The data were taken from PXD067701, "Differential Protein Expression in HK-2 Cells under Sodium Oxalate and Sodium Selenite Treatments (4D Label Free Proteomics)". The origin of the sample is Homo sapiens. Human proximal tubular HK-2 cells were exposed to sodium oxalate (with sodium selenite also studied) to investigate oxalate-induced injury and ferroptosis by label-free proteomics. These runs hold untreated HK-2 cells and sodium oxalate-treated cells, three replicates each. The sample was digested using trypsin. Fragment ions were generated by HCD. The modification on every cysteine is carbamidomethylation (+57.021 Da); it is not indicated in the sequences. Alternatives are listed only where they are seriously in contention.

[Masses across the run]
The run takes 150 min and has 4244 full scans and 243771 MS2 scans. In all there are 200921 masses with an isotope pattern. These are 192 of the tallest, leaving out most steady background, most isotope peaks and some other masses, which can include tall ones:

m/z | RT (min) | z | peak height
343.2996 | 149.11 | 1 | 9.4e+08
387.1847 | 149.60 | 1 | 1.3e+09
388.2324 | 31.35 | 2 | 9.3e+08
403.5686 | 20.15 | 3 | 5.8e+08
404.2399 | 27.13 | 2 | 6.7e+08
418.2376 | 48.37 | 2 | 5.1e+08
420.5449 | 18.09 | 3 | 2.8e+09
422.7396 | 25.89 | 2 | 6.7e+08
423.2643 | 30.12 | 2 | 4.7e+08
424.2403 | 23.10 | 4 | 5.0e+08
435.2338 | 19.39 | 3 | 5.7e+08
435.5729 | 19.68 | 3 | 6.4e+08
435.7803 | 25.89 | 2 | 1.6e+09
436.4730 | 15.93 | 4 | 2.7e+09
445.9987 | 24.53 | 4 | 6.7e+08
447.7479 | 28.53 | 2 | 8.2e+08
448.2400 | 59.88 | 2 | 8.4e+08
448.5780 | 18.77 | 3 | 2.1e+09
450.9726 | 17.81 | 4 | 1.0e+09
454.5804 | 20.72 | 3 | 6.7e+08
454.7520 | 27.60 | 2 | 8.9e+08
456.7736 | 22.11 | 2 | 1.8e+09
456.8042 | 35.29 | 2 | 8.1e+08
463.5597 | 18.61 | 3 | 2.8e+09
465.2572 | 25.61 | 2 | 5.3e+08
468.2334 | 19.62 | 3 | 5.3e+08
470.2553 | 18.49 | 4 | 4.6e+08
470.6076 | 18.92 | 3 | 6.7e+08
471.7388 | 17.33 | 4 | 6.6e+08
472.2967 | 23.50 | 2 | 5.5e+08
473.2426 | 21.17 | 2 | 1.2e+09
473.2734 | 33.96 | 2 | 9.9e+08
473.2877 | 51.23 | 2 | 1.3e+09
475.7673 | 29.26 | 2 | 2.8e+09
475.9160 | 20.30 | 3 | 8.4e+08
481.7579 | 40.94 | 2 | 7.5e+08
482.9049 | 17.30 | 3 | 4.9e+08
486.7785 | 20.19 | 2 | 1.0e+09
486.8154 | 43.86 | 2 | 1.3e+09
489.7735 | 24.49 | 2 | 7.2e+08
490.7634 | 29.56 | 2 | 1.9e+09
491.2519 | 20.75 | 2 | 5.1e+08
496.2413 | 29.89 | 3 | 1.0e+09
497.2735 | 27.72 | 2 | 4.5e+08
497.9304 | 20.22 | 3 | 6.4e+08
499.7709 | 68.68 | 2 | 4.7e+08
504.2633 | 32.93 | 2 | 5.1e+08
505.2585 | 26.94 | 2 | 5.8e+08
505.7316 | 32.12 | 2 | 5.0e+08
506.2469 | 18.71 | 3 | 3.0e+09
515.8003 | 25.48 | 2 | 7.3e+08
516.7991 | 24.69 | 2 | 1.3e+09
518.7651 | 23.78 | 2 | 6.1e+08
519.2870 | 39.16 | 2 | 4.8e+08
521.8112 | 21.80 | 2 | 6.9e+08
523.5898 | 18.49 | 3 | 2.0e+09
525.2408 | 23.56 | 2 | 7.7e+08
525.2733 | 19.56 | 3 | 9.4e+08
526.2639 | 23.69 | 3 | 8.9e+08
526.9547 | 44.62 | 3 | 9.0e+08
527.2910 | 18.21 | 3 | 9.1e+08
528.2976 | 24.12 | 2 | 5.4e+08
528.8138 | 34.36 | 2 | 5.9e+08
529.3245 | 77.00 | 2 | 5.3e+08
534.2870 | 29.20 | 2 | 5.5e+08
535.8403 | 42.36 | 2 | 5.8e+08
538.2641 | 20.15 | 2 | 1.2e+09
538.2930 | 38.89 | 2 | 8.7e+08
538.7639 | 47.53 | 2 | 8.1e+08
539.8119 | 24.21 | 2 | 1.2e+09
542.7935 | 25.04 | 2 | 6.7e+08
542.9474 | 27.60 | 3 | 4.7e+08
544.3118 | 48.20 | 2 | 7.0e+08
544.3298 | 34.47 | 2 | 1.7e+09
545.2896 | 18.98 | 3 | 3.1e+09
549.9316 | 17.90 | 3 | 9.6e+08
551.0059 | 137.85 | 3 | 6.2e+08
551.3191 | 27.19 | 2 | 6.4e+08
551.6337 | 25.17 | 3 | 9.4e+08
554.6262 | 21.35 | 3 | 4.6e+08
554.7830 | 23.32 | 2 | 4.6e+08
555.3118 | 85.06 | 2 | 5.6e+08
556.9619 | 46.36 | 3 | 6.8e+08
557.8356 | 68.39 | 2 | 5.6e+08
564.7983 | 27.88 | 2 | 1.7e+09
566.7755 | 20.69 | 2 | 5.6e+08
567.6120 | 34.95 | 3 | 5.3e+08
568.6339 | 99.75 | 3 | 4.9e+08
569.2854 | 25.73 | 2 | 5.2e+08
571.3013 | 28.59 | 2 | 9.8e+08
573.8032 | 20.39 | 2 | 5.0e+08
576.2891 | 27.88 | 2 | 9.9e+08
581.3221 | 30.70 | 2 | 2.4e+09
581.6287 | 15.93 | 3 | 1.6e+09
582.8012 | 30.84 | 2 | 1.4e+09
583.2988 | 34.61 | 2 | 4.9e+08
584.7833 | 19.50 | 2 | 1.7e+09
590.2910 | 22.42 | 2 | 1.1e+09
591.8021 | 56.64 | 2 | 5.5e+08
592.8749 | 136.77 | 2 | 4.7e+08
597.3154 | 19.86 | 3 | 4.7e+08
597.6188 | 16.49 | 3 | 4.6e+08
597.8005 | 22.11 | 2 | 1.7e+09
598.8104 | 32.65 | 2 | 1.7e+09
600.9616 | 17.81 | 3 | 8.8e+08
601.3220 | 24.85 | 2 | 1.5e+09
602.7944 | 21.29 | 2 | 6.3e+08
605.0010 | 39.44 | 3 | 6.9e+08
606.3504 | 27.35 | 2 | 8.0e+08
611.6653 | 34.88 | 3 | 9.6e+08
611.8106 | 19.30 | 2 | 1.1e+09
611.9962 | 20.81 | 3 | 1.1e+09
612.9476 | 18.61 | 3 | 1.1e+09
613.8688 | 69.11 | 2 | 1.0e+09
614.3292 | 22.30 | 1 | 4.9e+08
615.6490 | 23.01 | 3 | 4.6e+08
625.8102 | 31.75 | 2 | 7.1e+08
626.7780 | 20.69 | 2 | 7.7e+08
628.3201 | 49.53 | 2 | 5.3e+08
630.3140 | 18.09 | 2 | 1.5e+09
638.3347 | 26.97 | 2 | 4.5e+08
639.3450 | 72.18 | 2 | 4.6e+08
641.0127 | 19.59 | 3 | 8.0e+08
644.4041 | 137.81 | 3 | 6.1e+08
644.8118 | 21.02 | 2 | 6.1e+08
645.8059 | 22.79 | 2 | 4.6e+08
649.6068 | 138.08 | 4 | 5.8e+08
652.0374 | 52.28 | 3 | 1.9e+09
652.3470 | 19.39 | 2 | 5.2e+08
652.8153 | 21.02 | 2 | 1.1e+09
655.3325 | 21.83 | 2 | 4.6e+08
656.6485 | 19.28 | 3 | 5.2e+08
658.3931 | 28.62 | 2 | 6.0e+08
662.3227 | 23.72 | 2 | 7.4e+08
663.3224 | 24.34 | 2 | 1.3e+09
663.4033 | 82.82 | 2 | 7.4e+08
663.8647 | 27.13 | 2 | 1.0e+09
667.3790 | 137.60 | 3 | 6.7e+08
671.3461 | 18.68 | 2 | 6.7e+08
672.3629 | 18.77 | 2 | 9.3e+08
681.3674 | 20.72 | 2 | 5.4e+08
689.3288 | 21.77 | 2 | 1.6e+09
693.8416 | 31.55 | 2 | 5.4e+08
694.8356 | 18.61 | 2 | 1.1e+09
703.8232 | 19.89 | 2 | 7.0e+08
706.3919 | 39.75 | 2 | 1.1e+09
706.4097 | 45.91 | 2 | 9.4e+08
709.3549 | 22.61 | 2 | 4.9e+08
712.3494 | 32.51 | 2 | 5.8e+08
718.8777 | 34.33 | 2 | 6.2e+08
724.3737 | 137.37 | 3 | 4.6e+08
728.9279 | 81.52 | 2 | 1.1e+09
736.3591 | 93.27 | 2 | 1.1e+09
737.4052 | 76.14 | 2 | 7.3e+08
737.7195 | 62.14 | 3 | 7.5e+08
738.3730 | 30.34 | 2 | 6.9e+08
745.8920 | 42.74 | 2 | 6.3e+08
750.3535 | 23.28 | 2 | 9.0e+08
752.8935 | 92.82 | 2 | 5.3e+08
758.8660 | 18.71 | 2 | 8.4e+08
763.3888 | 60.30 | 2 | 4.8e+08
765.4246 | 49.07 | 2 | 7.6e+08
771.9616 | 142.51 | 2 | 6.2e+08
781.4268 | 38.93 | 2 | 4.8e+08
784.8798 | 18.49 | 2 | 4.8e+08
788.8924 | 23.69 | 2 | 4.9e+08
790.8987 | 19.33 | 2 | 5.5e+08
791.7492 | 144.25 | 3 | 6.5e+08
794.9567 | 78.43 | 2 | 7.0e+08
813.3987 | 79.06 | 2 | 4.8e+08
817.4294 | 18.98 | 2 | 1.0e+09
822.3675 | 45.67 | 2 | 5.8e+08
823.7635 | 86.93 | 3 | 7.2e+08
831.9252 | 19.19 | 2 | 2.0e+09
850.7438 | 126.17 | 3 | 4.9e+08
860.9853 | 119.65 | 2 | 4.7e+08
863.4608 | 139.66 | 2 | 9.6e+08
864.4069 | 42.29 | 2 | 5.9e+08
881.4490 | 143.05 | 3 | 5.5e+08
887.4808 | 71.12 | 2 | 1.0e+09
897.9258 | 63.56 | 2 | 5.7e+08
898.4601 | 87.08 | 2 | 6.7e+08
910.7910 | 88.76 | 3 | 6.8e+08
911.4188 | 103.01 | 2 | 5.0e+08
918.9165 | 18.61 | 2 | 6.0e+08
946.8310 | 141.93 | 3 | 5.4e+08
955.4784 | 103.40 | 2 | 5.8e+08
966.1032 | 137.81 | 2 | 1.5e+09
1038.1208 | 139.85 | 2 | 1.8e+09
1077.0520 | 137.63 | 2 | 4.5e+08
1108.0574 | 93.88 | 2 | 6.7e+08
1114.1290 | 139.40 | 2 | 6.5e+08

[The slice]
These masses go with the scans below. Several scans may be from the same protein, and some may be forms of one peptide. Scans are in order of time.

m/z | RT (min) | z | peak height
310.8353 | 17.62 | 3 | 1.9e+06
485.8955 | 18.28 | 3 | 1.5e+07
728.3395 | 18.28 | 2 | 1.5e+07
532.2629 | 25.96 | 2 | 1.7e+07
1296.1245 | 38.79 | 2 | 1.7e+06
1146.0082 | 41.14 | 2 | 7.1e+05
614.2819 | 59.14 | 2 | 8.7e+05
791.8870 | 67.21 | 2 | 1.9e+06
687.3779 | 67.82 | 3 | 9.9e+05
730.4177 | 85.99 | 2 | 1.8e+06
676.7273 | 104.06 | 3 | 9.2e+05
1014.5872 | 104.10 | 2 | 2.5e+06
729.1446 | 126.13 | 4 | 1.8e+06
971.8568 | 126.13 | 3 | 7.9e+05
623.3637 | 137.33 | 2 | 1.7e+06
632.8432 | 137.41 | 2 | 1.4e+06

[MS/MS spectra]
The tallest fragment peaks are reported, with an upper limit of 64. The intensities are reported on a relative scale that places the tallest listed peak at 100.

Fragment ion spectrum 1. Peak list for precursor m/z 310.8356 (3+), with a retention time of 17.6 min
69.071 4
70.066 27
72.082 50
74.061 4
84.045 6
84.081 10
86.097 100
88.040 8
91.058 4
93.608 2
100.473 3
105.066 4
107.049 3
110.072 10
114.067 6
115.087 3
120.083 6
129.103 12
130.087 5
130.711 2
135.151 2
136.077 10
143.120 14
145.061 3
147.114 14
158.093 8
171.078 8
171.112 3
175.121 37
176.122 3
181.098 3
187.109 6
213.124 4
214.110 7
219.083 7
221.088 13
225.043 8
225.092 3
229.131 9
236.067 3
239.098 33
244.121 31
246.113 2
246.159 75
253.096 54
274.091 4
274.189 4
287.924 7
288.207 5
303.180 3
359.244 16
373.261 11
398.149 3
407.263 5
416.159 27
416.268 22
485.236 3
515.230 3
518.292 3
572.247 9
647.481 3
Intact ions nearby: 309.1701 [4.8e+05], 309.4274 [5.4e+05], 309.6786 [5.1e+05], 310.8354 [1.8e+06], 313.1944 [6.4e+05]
What each peak is:
175.121 → y1 +R
246.159 → y2 +A
359.244 → y3 +I
416.268 → y4 +G
253.096 → b2 +DH
416.159 → b3 +Y
515.230 → b4 +V
572.247 → b5 +G
158.093 → y1-NH3
229.131 → y2-NH3
398.149 → b3-H2O
88.040 → a1
72.082 → imm. V
86.097 → imm. L/I
110.072 → imm. H
136.077 → imm. Y
Possible sequences:
#1 DHYVGIAR | 0.99
From: Reticulon-3 (RTN3, O95197)

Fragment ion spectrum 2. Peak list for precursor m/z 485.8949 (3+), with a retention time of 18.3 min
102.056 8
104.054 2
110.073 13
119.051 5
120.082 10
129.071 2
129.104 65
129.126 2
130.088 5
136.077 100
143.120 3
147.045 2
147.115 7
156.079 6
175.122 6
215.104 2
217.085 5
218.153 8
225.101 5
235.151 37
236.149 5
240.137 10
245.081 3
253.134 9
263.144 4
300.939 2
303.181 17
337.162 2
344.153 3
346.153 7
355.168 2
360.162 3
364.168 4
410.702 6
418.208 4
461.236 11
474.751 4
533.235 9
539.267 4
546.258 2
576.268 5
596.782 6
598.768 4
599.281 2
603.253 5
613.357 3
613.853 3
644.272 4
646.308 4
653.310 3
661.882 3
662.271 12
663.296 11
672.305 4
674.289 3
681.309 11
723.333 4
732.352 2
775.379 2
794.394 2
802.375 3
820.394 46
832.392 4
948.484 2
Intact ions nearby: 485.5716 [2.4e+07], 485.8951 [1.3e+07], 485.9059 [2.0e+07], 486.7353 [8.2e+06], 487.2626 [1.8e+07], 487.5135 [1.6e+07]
What each peak is:
175.122 → y1 +R
303.181 → y2 +Q
418.208 → y3 +D
533.235 → y4 +D
775.379 → y6 +LE
832.392 → y7 +G
364.168 → b3 +HPE
681.309 → b6 +PYG
794.394 → b7 +L
644.272 → y5-H2O
346.153 → b3-H2O
663.296 → b6-H2O
653.310 → a6
102.056 → imm. E
110.073 → imm. H
136.077 → imm. Y
Possible sequences:
#1 HPEPYGLEDDQR | 0.99
From: Catenin delta-1 (CTNND1, O60716)

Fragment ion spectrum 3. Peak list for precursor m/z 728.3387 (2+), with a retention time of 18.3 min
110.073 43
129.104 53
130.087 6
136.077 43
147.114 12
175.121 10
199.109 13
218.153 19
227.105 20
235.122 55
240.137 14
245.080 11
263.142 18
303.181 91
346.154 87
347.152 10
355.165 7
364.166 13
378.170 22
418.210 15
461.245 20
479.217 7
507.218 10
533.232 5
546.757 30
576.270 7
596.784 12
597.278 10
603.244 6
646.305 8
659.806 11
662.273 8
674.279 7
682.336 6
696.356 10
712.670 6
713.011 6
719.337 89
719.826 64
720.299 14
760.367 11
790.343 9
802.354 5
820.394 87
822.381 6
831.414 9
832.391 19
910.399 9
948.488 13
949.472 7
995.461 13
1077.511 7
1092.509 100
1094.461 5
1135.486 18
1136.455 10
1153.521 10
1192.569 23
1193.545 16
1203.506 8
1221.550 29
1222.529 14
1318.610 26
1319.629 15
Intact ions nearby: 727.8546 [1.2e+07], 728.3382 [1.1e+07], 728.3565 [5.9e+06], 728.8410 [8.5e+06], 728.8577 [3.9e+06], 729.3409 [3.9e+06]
The same neutral mass as scan 2, at another charge and at about the same time. The peaks in common include scan 2's b3, y1, y2, y3, y4 and y7.
What each peak is:
175.121 → y1 +R
303.181 → y2 +Q
418.210 → y3 +D
533.232 → y4 +D
662.273 → y5 +E
832.391 → y7 +GL
995.461 → y8 +Y
1092.509 → y9 +P
546.757 → y9++
1221.550 → y10 +E
1318.610 → y11 +P
659.806 → y11++
235.122 → b2 +HP
364.166 → b3 +E
346.154 → b3-H2O
1135.486 → b10-H2O
719.337 → precursor-H2O++
719.826 → precursor-NH3++
199.109 → PE-CO internal
227.105 → PE internal
245.080 → ED internal
110.073 → imm. H
136.077 → imm. Y
Possible sequences:
#1 HPEPYGLEDDQR | 0.99
From: Catenin delta-1 (CTNND1, O60716)

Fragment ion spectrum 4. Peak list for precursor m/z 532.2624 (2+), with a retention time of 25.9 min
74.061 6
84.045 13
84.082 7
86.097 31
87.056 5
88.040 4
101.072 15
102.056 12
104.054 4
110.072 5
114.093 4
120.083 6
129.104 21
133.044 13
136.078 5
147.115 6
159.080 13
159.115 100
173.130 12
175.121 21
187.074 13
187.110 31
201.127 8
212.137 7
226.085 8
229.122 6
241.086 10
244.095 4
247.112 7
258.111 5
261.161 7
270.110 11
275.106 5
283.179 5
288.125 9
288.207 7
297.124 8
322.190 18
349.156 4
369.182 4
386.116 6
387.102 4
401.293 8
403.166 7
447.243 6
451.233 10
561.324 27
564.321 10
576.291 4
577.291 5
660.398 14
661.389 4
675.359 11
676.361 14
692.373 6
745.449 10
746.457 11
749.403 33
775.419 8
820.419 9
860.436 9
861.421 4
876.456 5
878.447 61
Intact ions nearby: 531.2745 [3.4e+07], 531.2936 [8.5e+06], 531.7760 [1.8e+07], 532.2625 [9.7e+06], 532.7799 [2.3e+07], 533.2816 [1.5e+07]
What each peak is:
175.121 → y1 +R
288.207 → y2 +L
401.293 → y3 +L
561.324 → y4 +C
660.398 → y5 +V
820.419 → y6 +C
244.095 → b2 +EN
322.190 → y5-NH3++
226.085 → b2-H2O
386.116 → b3-H2O
387.102 → b3-NH3
102.056 → a1
84.045 → imm. E-H2O
86.097 → imm. L/I
87.056 → imm. N
133.044 → imm. C(cam)
Possible sequences:
#1 ENCVCLLR | 0.98
From: Catenin delta-1 (CTNND1, O60716) (or a close relative)

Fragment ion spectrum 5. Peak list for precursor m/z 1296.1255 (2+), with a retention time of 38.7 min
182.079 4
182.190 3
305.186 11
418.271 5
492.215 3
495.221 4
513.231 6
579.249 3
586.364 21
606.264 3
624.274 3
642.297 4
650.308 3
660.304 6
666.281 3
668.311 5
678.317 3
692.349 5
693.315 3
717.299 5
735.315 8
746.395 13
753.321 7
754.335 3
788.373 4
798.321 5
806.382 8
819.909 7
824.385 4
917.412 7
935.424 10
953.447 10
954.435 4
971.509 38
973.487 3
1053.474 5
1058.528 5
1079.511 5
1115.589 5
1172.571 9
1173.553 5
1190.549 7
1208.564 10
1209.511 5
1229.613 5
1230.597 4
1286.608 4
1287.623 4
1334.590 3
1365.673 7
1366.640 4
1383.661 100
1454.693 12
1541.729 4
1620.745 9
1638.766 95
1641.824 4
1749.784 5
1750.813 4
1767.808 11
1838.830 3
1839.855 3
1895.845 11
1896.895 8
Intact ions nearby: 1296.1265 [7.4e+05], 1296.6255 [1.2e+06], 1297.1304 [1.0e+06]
What each peak is:
305.186 → y3 +GTK
418.271 → y4 +L
586.364 → y6 +PA
746.395 → y7 +C
971.509 → y10 +PGA
1058.528 → y11 +S
1172.571 → y13 +GG
1229.613 → y14 +G
1286.608 → y15 +G
1383.661 → y16 +P
692.349 → y16++
1454.693 → y17 +A
1541.729 → y18 +S
1638.766 → y19 +P
819.909 → y19++
1767.808 → y20 +E
824.385 → b9
953.447 → b10 +E
1208.564 → b13 +PSA
1620.745 → b19
1365.673 → y16-H2O
1366.640 → y16-NH3
1750.813 → y20-NH3
678.317 → b7-H2O
806.382 → b9-H2O
935.424 → b10-H2O
1190.549 → b13-H2O
1287.623 → precursor-NH3++
Possible sequences:
#1 SISSSSFGAEPSAPGGGGSPGACPALGTK | 0.99
From: Reticulon-3 (RTN3, O95197)

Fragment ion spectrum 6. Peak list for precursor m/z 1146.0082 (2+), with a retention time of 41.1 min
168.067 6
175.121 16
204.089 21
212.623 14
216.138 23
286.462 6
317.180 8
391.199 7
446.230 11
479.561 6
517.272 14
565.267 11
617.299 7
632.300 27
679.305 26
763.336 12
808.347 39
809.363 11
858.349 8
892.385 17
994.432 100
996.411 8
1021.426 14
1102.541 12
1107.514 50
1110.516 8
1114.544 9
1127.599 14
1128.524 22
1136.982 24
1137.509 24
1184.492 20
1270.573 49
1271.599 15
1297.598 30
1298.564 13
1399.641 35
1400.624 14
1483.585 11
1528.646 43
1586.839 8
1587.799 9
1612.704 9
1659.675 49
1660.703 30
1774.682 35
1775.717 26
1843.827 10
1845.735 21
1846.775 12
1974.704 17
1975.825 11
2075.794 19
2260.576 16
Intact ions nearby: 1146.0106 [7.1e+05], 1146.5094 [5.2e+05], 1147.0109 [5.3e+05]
What each peak is:
175.121 → y1 +R
391.199 → y3 +SE
565.267 → y5 +SS
679.305 → y6 +N
808.347 → y7 +E
994.432 → y8 +W
1107.514 → y9 +I
1270.573 → y10 +Y
1399.641 → y11 +E
1528.646 → y12 +E
1659.675 → y13 +M
1845.735 → y15 +AD
216.138 → b2 +SK
317.180 → b3 +T
446.230 → b4 +E
517.272 → b5 +A
632.300 → b6 +D
763.336 → b7 +M
892.385 → b8 +E
1021.426 → b9 +E
1184.492 → b10 +Y
1297.598 → b11 +I
1612.704 → b13 +WE
1136.982 → precursor-H2O++
1137.509 → precursor-NH3++
Possible sequences:
#1 SKTEADMEEYIWENSSSER | 0.99
From: Small ribosomal subunit protein mS35 (MRPS35, P82673)

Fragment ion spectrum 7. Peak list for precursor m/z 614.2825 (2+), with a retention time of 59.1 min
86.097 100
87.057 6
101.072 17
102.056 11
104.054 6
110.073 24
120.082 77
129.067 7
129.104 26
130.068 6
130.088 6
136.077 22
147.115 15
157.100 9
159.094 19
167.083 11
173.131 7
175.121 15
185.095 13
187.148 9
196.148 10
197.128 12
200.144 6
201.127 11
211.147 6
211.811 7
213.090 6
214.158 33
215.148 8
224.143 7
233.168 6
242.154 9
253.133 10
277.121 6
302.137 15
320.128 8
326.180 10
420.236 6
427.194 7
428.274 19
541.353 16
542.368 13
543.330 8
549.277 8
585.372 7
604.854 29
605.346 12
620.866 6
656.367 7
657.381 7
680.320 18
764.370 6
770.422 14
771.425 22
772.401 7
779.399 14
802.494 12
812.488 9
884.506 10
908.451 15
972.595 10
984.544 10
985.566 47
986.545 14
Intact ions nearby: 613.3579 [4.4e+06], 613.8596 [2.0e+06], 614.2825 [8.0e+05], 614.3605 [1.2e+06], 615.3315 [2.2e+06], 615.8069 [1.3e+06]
What each peak is:
147.115 → y1 +K
420.236 → y3 +CI
549.277 → y4 +E
680.320 → y5 +M
320.128 → b3 +DGF
129.104 → y1-H2O
130.088 → y1-NH3
86.097 → imm. L/I
102.056 → imm. E
104.054 → imm. M
120.082 → imm. F
Possible sequences:
#1 DGFEVMECIK | 0.99
From: WD repeat-containing protein 70 (WDR70, Q9NW82)

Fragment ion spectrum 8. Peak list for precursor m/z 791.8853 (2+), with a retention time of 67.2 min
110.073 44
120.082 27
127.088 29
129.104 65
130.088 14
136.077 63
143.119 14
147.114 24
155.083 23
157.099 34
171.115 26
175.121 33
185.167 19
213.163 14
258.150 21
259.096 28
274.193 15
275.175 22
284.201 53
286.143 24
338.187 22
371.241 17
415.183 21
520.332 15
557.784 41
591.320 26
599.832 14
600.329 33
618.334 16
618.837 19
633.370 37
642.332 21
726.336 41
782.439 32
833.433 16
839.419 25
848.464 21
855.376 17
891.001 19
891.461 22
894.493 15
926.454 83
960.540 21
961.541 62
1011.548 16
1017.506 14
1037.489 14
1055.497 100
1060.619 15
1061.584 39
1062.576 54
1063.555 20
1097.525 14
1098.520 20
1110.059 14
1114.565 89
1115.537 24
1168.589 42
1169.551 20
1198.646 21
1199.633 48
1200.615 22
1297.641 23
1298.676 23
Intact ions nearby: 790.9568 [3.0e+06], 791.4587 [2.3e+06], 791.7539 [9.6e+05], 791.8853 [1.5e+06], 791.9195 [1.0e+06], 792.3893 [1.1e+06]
What each peak is:
175.121 → y1 +R
338.187 → y2 +Y
726.336 → y5 +CEV
839.419 → y6 +L
926.454 → y7 +S
1055.497 → y8 +E
1168.589 → y9 +L
157.099 → b2 +GV
286.143 → b3 +E
415.183 → b4 +E
1037.489 → y8-H2O
129.104 → a2
258.150 → a3
136.077 → imm. Y
Possible sequences:
#1 GVEELESLCEVYR | 0.99
From: Centromere protein F (CENPF, P49454)

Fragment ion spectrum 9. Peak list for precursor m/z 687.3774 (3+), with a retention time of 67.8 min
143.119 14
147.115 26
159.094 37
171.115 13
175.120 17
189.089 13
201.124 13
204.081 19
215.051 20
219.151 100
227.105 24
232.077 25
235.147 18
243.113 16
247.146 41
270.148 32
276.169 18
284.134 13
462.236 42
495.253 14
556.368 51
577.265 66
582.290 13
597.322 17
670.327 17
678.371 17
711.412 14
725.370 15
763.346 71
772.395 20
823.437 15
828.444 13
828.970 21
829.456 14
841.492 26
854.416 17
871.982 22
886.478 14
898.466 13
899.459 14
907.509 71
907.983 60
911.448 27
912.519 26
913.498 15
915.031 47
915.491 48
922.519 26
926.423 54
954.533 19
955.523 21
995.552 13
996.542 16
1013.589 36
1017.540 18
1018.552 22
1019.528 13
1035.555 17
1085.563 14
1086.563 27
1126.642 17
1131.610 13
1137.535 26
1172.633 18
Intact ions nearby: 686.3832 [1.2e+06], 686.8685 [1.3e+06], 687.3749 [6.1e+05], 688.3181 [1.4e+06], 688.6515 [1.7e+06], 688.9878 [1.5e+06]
What each peak is:
147.115 → y1 +K
495.253 → y5
582.290 → y6 +S
823.437 → y8 +QL
1172.633 → y11 +HIV
828.444 → y16++
247.146 → b2 +FV
1018.552 → y10-NH3
898.466 → y18-H2O++
219.151 → a2
Possible sequences:
#1 FVASNQGALHIVQLSGGSFK | 0.75
From: U3 small nucleolar RNA-associated protein 4 homolog (UTP4, Q969X6), if the peptide is right

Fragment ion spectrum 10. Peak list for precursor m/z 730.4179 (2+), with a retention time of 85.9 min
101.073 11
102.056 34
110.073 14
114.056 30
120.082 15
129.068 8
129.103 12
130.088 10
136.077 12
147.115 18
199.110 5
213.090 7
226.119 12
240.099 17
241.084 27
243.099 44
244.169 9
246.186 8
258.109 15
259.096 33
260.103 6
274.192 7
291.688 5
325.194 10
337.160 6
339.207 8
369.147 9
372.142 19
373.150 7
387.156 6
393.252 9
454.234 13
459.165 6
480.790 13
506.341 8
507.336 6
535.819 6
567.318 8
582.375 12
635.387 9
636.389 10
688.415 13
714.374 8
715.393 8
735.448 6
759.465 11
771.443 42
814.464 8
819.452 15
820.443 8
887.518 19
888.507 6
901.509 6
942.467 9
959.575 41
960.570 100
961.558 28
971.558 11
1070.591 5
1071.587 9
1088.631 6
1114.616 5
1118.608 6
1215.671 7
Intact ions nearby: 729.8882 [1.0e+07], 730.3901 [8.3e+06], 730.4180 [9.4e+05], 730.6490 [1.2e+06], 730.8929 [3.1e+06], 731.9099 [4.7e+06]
What each peak is:
688.415 → y6
759.465 → y7 +A
887.518 → y8 +Q
1114.616 → y10 +NI
1215.671 → y11 +T
120.082 → imm. F
Possible sequences:
#1 FPTNIQAPAVVFR | 0.65
From: Isoform C of Fibulin-1 (FBLN1, P23142-4), if the peptide is right

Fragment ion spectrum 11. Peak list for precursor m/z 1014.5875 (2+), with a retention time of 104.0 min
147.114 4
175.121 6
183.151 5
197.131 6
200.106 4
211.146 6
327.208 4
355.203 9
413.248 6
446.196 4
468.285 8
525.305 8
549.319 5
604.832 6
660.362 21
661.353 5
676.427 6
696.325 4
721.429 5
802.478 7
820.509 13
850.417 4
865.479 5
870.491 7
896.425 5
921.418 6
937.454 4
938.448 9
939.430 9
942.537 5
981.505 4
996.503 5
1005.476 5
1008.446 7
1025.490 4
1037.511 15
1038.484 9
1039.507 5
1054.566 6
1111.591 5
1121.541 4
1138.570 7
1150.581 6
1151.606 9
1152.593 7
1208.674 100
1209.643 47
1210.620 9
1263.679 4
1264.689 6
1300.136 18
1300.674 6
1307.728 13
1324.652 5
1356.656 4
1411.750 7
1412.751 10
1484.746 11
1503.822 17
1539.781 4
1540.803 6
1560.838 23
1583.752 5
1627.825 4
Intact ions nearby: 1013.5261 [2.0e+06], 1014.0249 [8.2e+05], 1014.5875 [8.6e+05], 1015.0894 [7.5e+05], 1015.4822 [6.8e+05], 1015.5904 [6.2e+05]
What each peak is:
147.114 → y1 +K
660.362 → y6
870.491 → y8 +PI
1054.566 → y10 +PS
1111.591 → y11 +G
1208.674 → y12 +P
604.832 → y12++
1307.728 → y13 +V
1503.822 → y15 +PV
1560.838 → y16 +G
942.537 → y19++ +PLL
355.203 → b4
468.285 → b5 +L
525.305 → b6 +G
721.429 → b8 +PV
802.478 → b9-H2O
183.151 → PL-CO internal
197.131 → PV internal
211.146 → PL internal
Possible sequences:
#1 GSPLLGPVVPGPSPIPSVTEK | 0.99
From: Centromere protein F (CENPF, P49454)

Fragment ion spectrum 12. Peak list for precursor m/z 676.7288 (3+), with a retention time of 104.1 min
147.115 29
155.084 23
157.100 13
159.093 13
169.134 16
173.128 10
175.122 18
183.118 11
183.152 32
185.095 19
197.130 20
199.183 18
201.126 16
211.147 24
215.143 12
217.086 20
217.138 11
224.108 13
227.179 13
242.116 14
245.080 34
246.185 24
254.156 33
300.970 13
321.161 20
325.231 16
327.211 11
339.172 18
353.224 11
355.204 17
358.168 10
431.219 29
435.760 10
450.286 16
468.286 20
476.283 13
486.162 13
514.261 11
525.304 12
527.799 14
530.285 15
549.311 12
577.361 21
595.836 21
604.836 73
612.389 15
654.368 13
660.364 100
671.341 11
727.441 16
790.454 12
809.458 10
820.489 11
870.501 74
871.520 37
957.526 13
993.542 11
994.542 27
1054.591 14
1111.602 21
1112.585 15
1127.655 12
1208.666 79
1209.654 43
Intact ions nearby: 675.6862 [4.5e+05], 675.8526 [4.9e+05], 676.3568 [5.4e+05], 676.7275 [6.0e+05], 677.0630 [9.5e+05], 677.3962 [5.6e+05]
The same neutral mass as scan 11, in a different charge state and at about the same time. Shared peaks include scan 11's b5, b6, y1, y6, y8, y11, y12 and y12++.
What each peak is:
147.115 → y1 +K
476.283 → y4 +VTE
660.364 → y6 +PS
870.501 → y8 +PI
435.760 → y8++
957.526 → y9 +S
1054.591 → y10 +P
527.799 → y10++
1111.602 → y11 +G
1208.666 → y12 +P
604.836 → y12++
654.368 → y13++ +V
242.116 → b3 +GSP
355.204 → b4 +L
468.286 → b5 +L
525.304 → b6 +G
820.489 → b9 +PVV
595.836 → y12-H2O++
224.108 → b3-H2O
339.172 → PGPS internal
353.224 → GPVV internal
549.311 → PGPSPI internal
Possible sequences:
#1 GSPLLGPVVPGPSPIPSVTEK | 0.99
From: Centromere protein F (CENPF, P49454)

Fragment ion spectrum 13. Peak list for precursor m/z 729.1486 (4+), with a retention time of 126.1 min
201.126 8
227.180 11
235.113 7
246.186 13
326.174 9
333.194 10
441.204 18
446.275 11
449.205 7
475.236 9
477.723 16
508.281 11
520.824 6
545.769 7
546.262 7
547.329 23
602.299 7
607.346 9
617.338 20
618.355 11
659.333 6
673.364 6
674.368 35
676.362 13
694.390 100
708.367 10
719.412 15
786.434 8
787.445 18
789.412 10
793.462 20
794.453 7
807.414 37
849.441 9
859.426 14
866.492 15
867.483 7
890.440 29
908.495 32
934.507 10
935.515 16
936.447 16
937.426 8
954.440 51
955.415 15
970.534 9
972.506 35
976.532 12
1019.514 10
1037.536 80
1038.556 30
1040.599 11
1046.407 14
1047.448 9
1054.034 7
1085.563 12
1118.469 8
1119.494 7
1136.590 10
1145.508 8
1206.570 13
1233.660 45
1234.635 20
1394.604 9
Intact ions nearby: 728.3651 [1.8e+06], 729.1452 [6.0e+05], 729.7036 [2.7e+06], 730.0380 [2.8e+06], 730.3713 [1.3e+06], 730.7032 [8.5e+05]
What each peak is:
246.186 → y2 +VK
508.281 → y4 +FD
607.346 → y5 +V
694.390 → y6 +S
970.534 → y8 +YI
1085.563 → y9 +D
227.180 → b2 +IL
934.507 → b8
786.434 → b15++
972.506 → b19++
1054.034 → b20++ +Y
676.362 → y6-H2O
849.441 → b17-H2O++
449.205 → SVFD internal
Possible sequences:
#1 ILSLSWHPSGTHIAAGSIDYISVFDVK | 0.90
From: U3 small nucleolar RNA-associated protein 4 homolog (UTP4, Q969X6)

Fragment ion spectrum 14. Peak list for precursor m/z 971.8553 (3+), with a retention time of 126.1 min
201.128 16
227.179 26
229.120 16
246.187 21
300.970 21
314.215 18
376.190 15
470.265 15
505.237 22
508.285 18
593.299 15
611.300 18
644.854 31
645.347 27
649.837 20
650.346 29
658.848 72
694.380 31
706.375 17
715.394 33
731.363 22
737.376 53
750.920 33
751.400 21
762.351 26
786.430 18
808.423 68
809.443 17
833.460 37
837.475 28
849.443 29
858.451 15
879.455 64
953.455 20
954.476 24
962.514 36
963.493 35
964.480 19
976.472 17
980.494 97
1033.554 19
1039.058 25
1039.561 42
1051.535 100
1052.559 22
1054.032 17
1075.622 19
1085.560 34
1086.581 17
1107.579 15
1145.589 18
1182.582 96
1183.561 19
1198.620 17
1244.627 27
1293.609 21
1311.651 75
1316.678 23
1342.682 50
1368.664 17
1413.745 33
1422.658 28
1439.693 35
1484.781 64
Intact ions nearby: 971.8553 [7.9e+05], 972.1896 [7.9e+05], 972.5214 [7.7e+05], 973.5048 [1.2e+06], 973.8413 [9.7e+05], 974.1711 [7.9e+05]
The same neutral mass as scan 13, at another charge and at about the same time. Shared peaks include scan 13's b2, b15++, b20++, y2, y4, y6 and y9.
What each peak is:
246.187 → y2 +VK
508.285 → y4 +FD
694.380 → y6 +SV
1085.560 → y9 +DYI
1198.620 → y10 +I
1342.682 → y12 +GS
1413.745 → y13 +A
1484.781 → y14 +A
1039.058 → y20++
1107.579 → y21++ +H
227.179 → b2 +IL
314.215 → b3 +S
837.475 → b7
1316.678 → b12
658.848 → b12++
715.394 → b13++ +I
750.920 → b14++ +A
786.430 → b15++ +A
858.451 → b17++ +GS
1054.032 → b20++ +IDY
649.837 → b12-H2O++
706.375 → b13-H2O++
849.443 → b17-H2O++
963.493 → b19-H2O++
1039.561 → y20++ isotope
Possible sequences:
#1 ILSLSWHPSGTHIAAGSIDYISVFDVK | 0.90
From: U3 small nucleolar RNA-associated protein 4 homolog (UTP4, Q969X6)

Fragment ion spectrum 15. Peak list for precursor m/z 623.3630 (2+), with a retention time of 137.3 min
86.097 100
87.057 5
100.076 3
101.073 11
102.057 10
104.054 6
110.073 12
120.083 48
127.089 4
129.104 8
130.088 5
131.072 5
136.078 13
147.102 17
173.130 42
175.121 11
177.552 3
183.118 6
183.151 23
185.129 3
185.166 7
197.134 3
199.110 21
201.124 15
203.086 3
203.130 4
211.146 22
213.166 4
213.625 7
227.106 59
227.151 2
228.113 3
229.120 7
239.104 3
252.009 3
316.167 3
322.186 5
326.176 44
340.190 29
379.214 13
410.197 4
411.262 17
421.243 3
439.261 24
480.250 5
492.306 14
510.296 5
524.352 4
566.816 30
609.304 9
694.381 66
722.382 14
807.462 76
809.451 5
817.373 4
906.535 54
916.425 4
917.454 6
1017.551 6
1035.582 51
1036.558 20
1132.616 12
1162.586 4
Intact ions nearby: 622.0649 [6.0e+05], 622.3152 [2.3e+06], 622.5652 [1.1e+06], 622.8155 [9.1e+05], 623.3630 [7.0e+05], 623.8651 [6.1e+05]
What each peak is:
175.121 → y1 +R
322.186 → y2 +F
379.214 → y3 +G
492.306 → y4 +L
694.381 → y6 +AM
807.462 → y7 +I
906.535 → y8 +V
1035.582 → y9 +E
566.816 → y10++ +P
211.146 → b2 +LP
340.190 → b3 +E
439.261 → b4 +V
183.151 → a2
411.262 → a4
185.129 → IA internal
199.110 → PE-CO internal
201.124 → EV-CO internal
203.086 → AM internal
227.106 → PE internal
229.120 → EV internal
326.176 → PEV internal
510.296 → PEVIA internal
86.097 → imm. L/I
102.057 → imm. E
104.054 → imm. M
120.083 → imm. F
Possible sequences:
#1 LPEVIAMLGFR | 0.99
From: Catenin delta-1 (CTNND1, O60716)

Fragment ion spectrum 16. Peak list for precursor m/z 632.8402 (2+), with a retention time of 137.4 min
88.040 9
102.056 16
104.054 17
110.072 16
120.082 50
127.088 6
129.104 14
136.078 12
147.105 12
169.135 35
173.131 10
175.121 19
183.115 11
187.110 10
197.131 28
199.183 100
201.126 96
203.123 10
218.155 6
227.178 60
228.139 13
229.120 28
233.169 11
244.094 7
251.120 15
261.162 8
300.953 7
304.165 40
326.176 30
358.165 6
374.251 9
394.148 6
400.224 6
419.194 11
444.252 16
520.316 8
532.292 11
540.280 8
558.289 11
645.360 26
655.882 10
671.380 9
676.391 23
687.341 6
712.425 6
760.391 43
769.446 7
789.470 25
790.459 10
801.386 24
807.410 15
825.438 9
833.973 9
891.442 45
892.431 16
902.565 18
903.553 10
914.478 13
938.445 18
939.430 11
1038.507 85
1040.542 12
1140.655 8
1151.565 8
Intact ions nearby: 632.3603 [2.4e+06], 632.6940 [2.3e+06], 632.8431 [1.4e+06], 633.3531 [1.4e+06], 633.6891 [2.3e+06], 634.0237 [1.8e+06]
What each peak is:
175.121 → y1 +R
304.165 → y2 +E
419.194 → y3 +D
645.360 → y5 +LL
760.391 → y6 +D
891.442 → y7 +M
1038.507 → y8 +F
227.178 → b2 +LL
374.251 → b3 +F
199.183 → a2
201.126 → DL-CO internal
229.120 → DL internal
233.169 → LF-CO internal
261.162 → LF internal
358.165 → LDE internal
394.148 → FMD internal
88.040 → imm. D
102.056 → imm. E
104.054 → imm. M
120.082 → imm. F
Possible sequences:
#1 LLFMDLLDER | 0.99
From: U3 small nucleolar RNA-associated protein 4 homolog (UTP4, Q969X6)

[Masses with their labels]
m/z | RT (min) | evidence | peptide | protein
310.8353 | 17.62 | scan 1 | DHYVGIAR | RTN3
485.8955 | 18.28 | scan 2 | HPEPYGLEDDQR | CTNND1
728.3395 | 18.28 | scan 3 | HPEPYGLEDDQR | CTNND1
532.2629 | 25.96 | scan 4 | ENCVCLLR | CTNND1 (or a close relative)
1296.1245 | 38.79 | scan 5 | SISSSSFGAEPSAPGGGGSPGACPALGTK | RTN3
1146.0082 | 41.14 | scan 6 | SKTEADMEEYIWENSSSER | MRPS35
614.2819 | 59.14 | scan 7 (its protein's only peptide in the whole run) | DGFEVMECIK | WDR70 (rests on one peptide)
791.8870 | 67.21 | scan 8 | GVEELESLCEVYR | CENPF
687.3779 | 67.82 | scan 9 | FVASNQGALHIVQLSGGSFK (uncertain) | UTP4, if the peptide is right
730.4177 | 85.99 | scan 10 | FPTNIQAPAVVFR (uncertain) | FBLN1, if the peptide is right
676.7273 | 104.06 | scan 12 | GSPLLGPVVPGPSPIPSVTEK | CENPF
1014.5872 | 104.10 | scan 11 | GSPLLGPVVPGPSPIPSVTEK | CENPF
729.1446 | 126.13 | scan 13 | ILSLSWHPSGTHIAAGSIDYISVFDVK | UTP4
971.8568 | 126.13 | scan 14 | ILSLSWHPSGTHIAAGSIDYISVFDVK | UTP4
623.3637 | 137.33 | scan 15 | LPEVIAMLGFR | CTNND1
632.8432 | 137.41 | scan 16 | LLFMDLLDER | UTP4

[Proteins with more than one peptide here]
- Scans 1 and 5: 2 peptides of Reticulon-3 (RTN3, O95197). These scans cover residues 12-40 and 1002-1009 of its 1032 residues.
- Scans 2, 3, 4 and 15: 3 peptides of Catenin delta-1 (CTNND1, O60716). These scans cover residues 276-287, 368-378 and 577-584 of its 968 residues. 1 of the peptides could also come from a close relative.
- Scans 8, 11 and 12: 2 peptides of Centromere protein F (CENPF, P49454). These scans cover residues 1548-1560 and 2899-2919 of its 3114 residues.
- Scans 13, 14 and 16: 2 peptides of U3 small nucleolar RNA-associated protein 4 homolog (UTP4, Q969X6). These scans cover residues 148-174 and 650-659 of its 686 residues. Scan 9 may belong here too.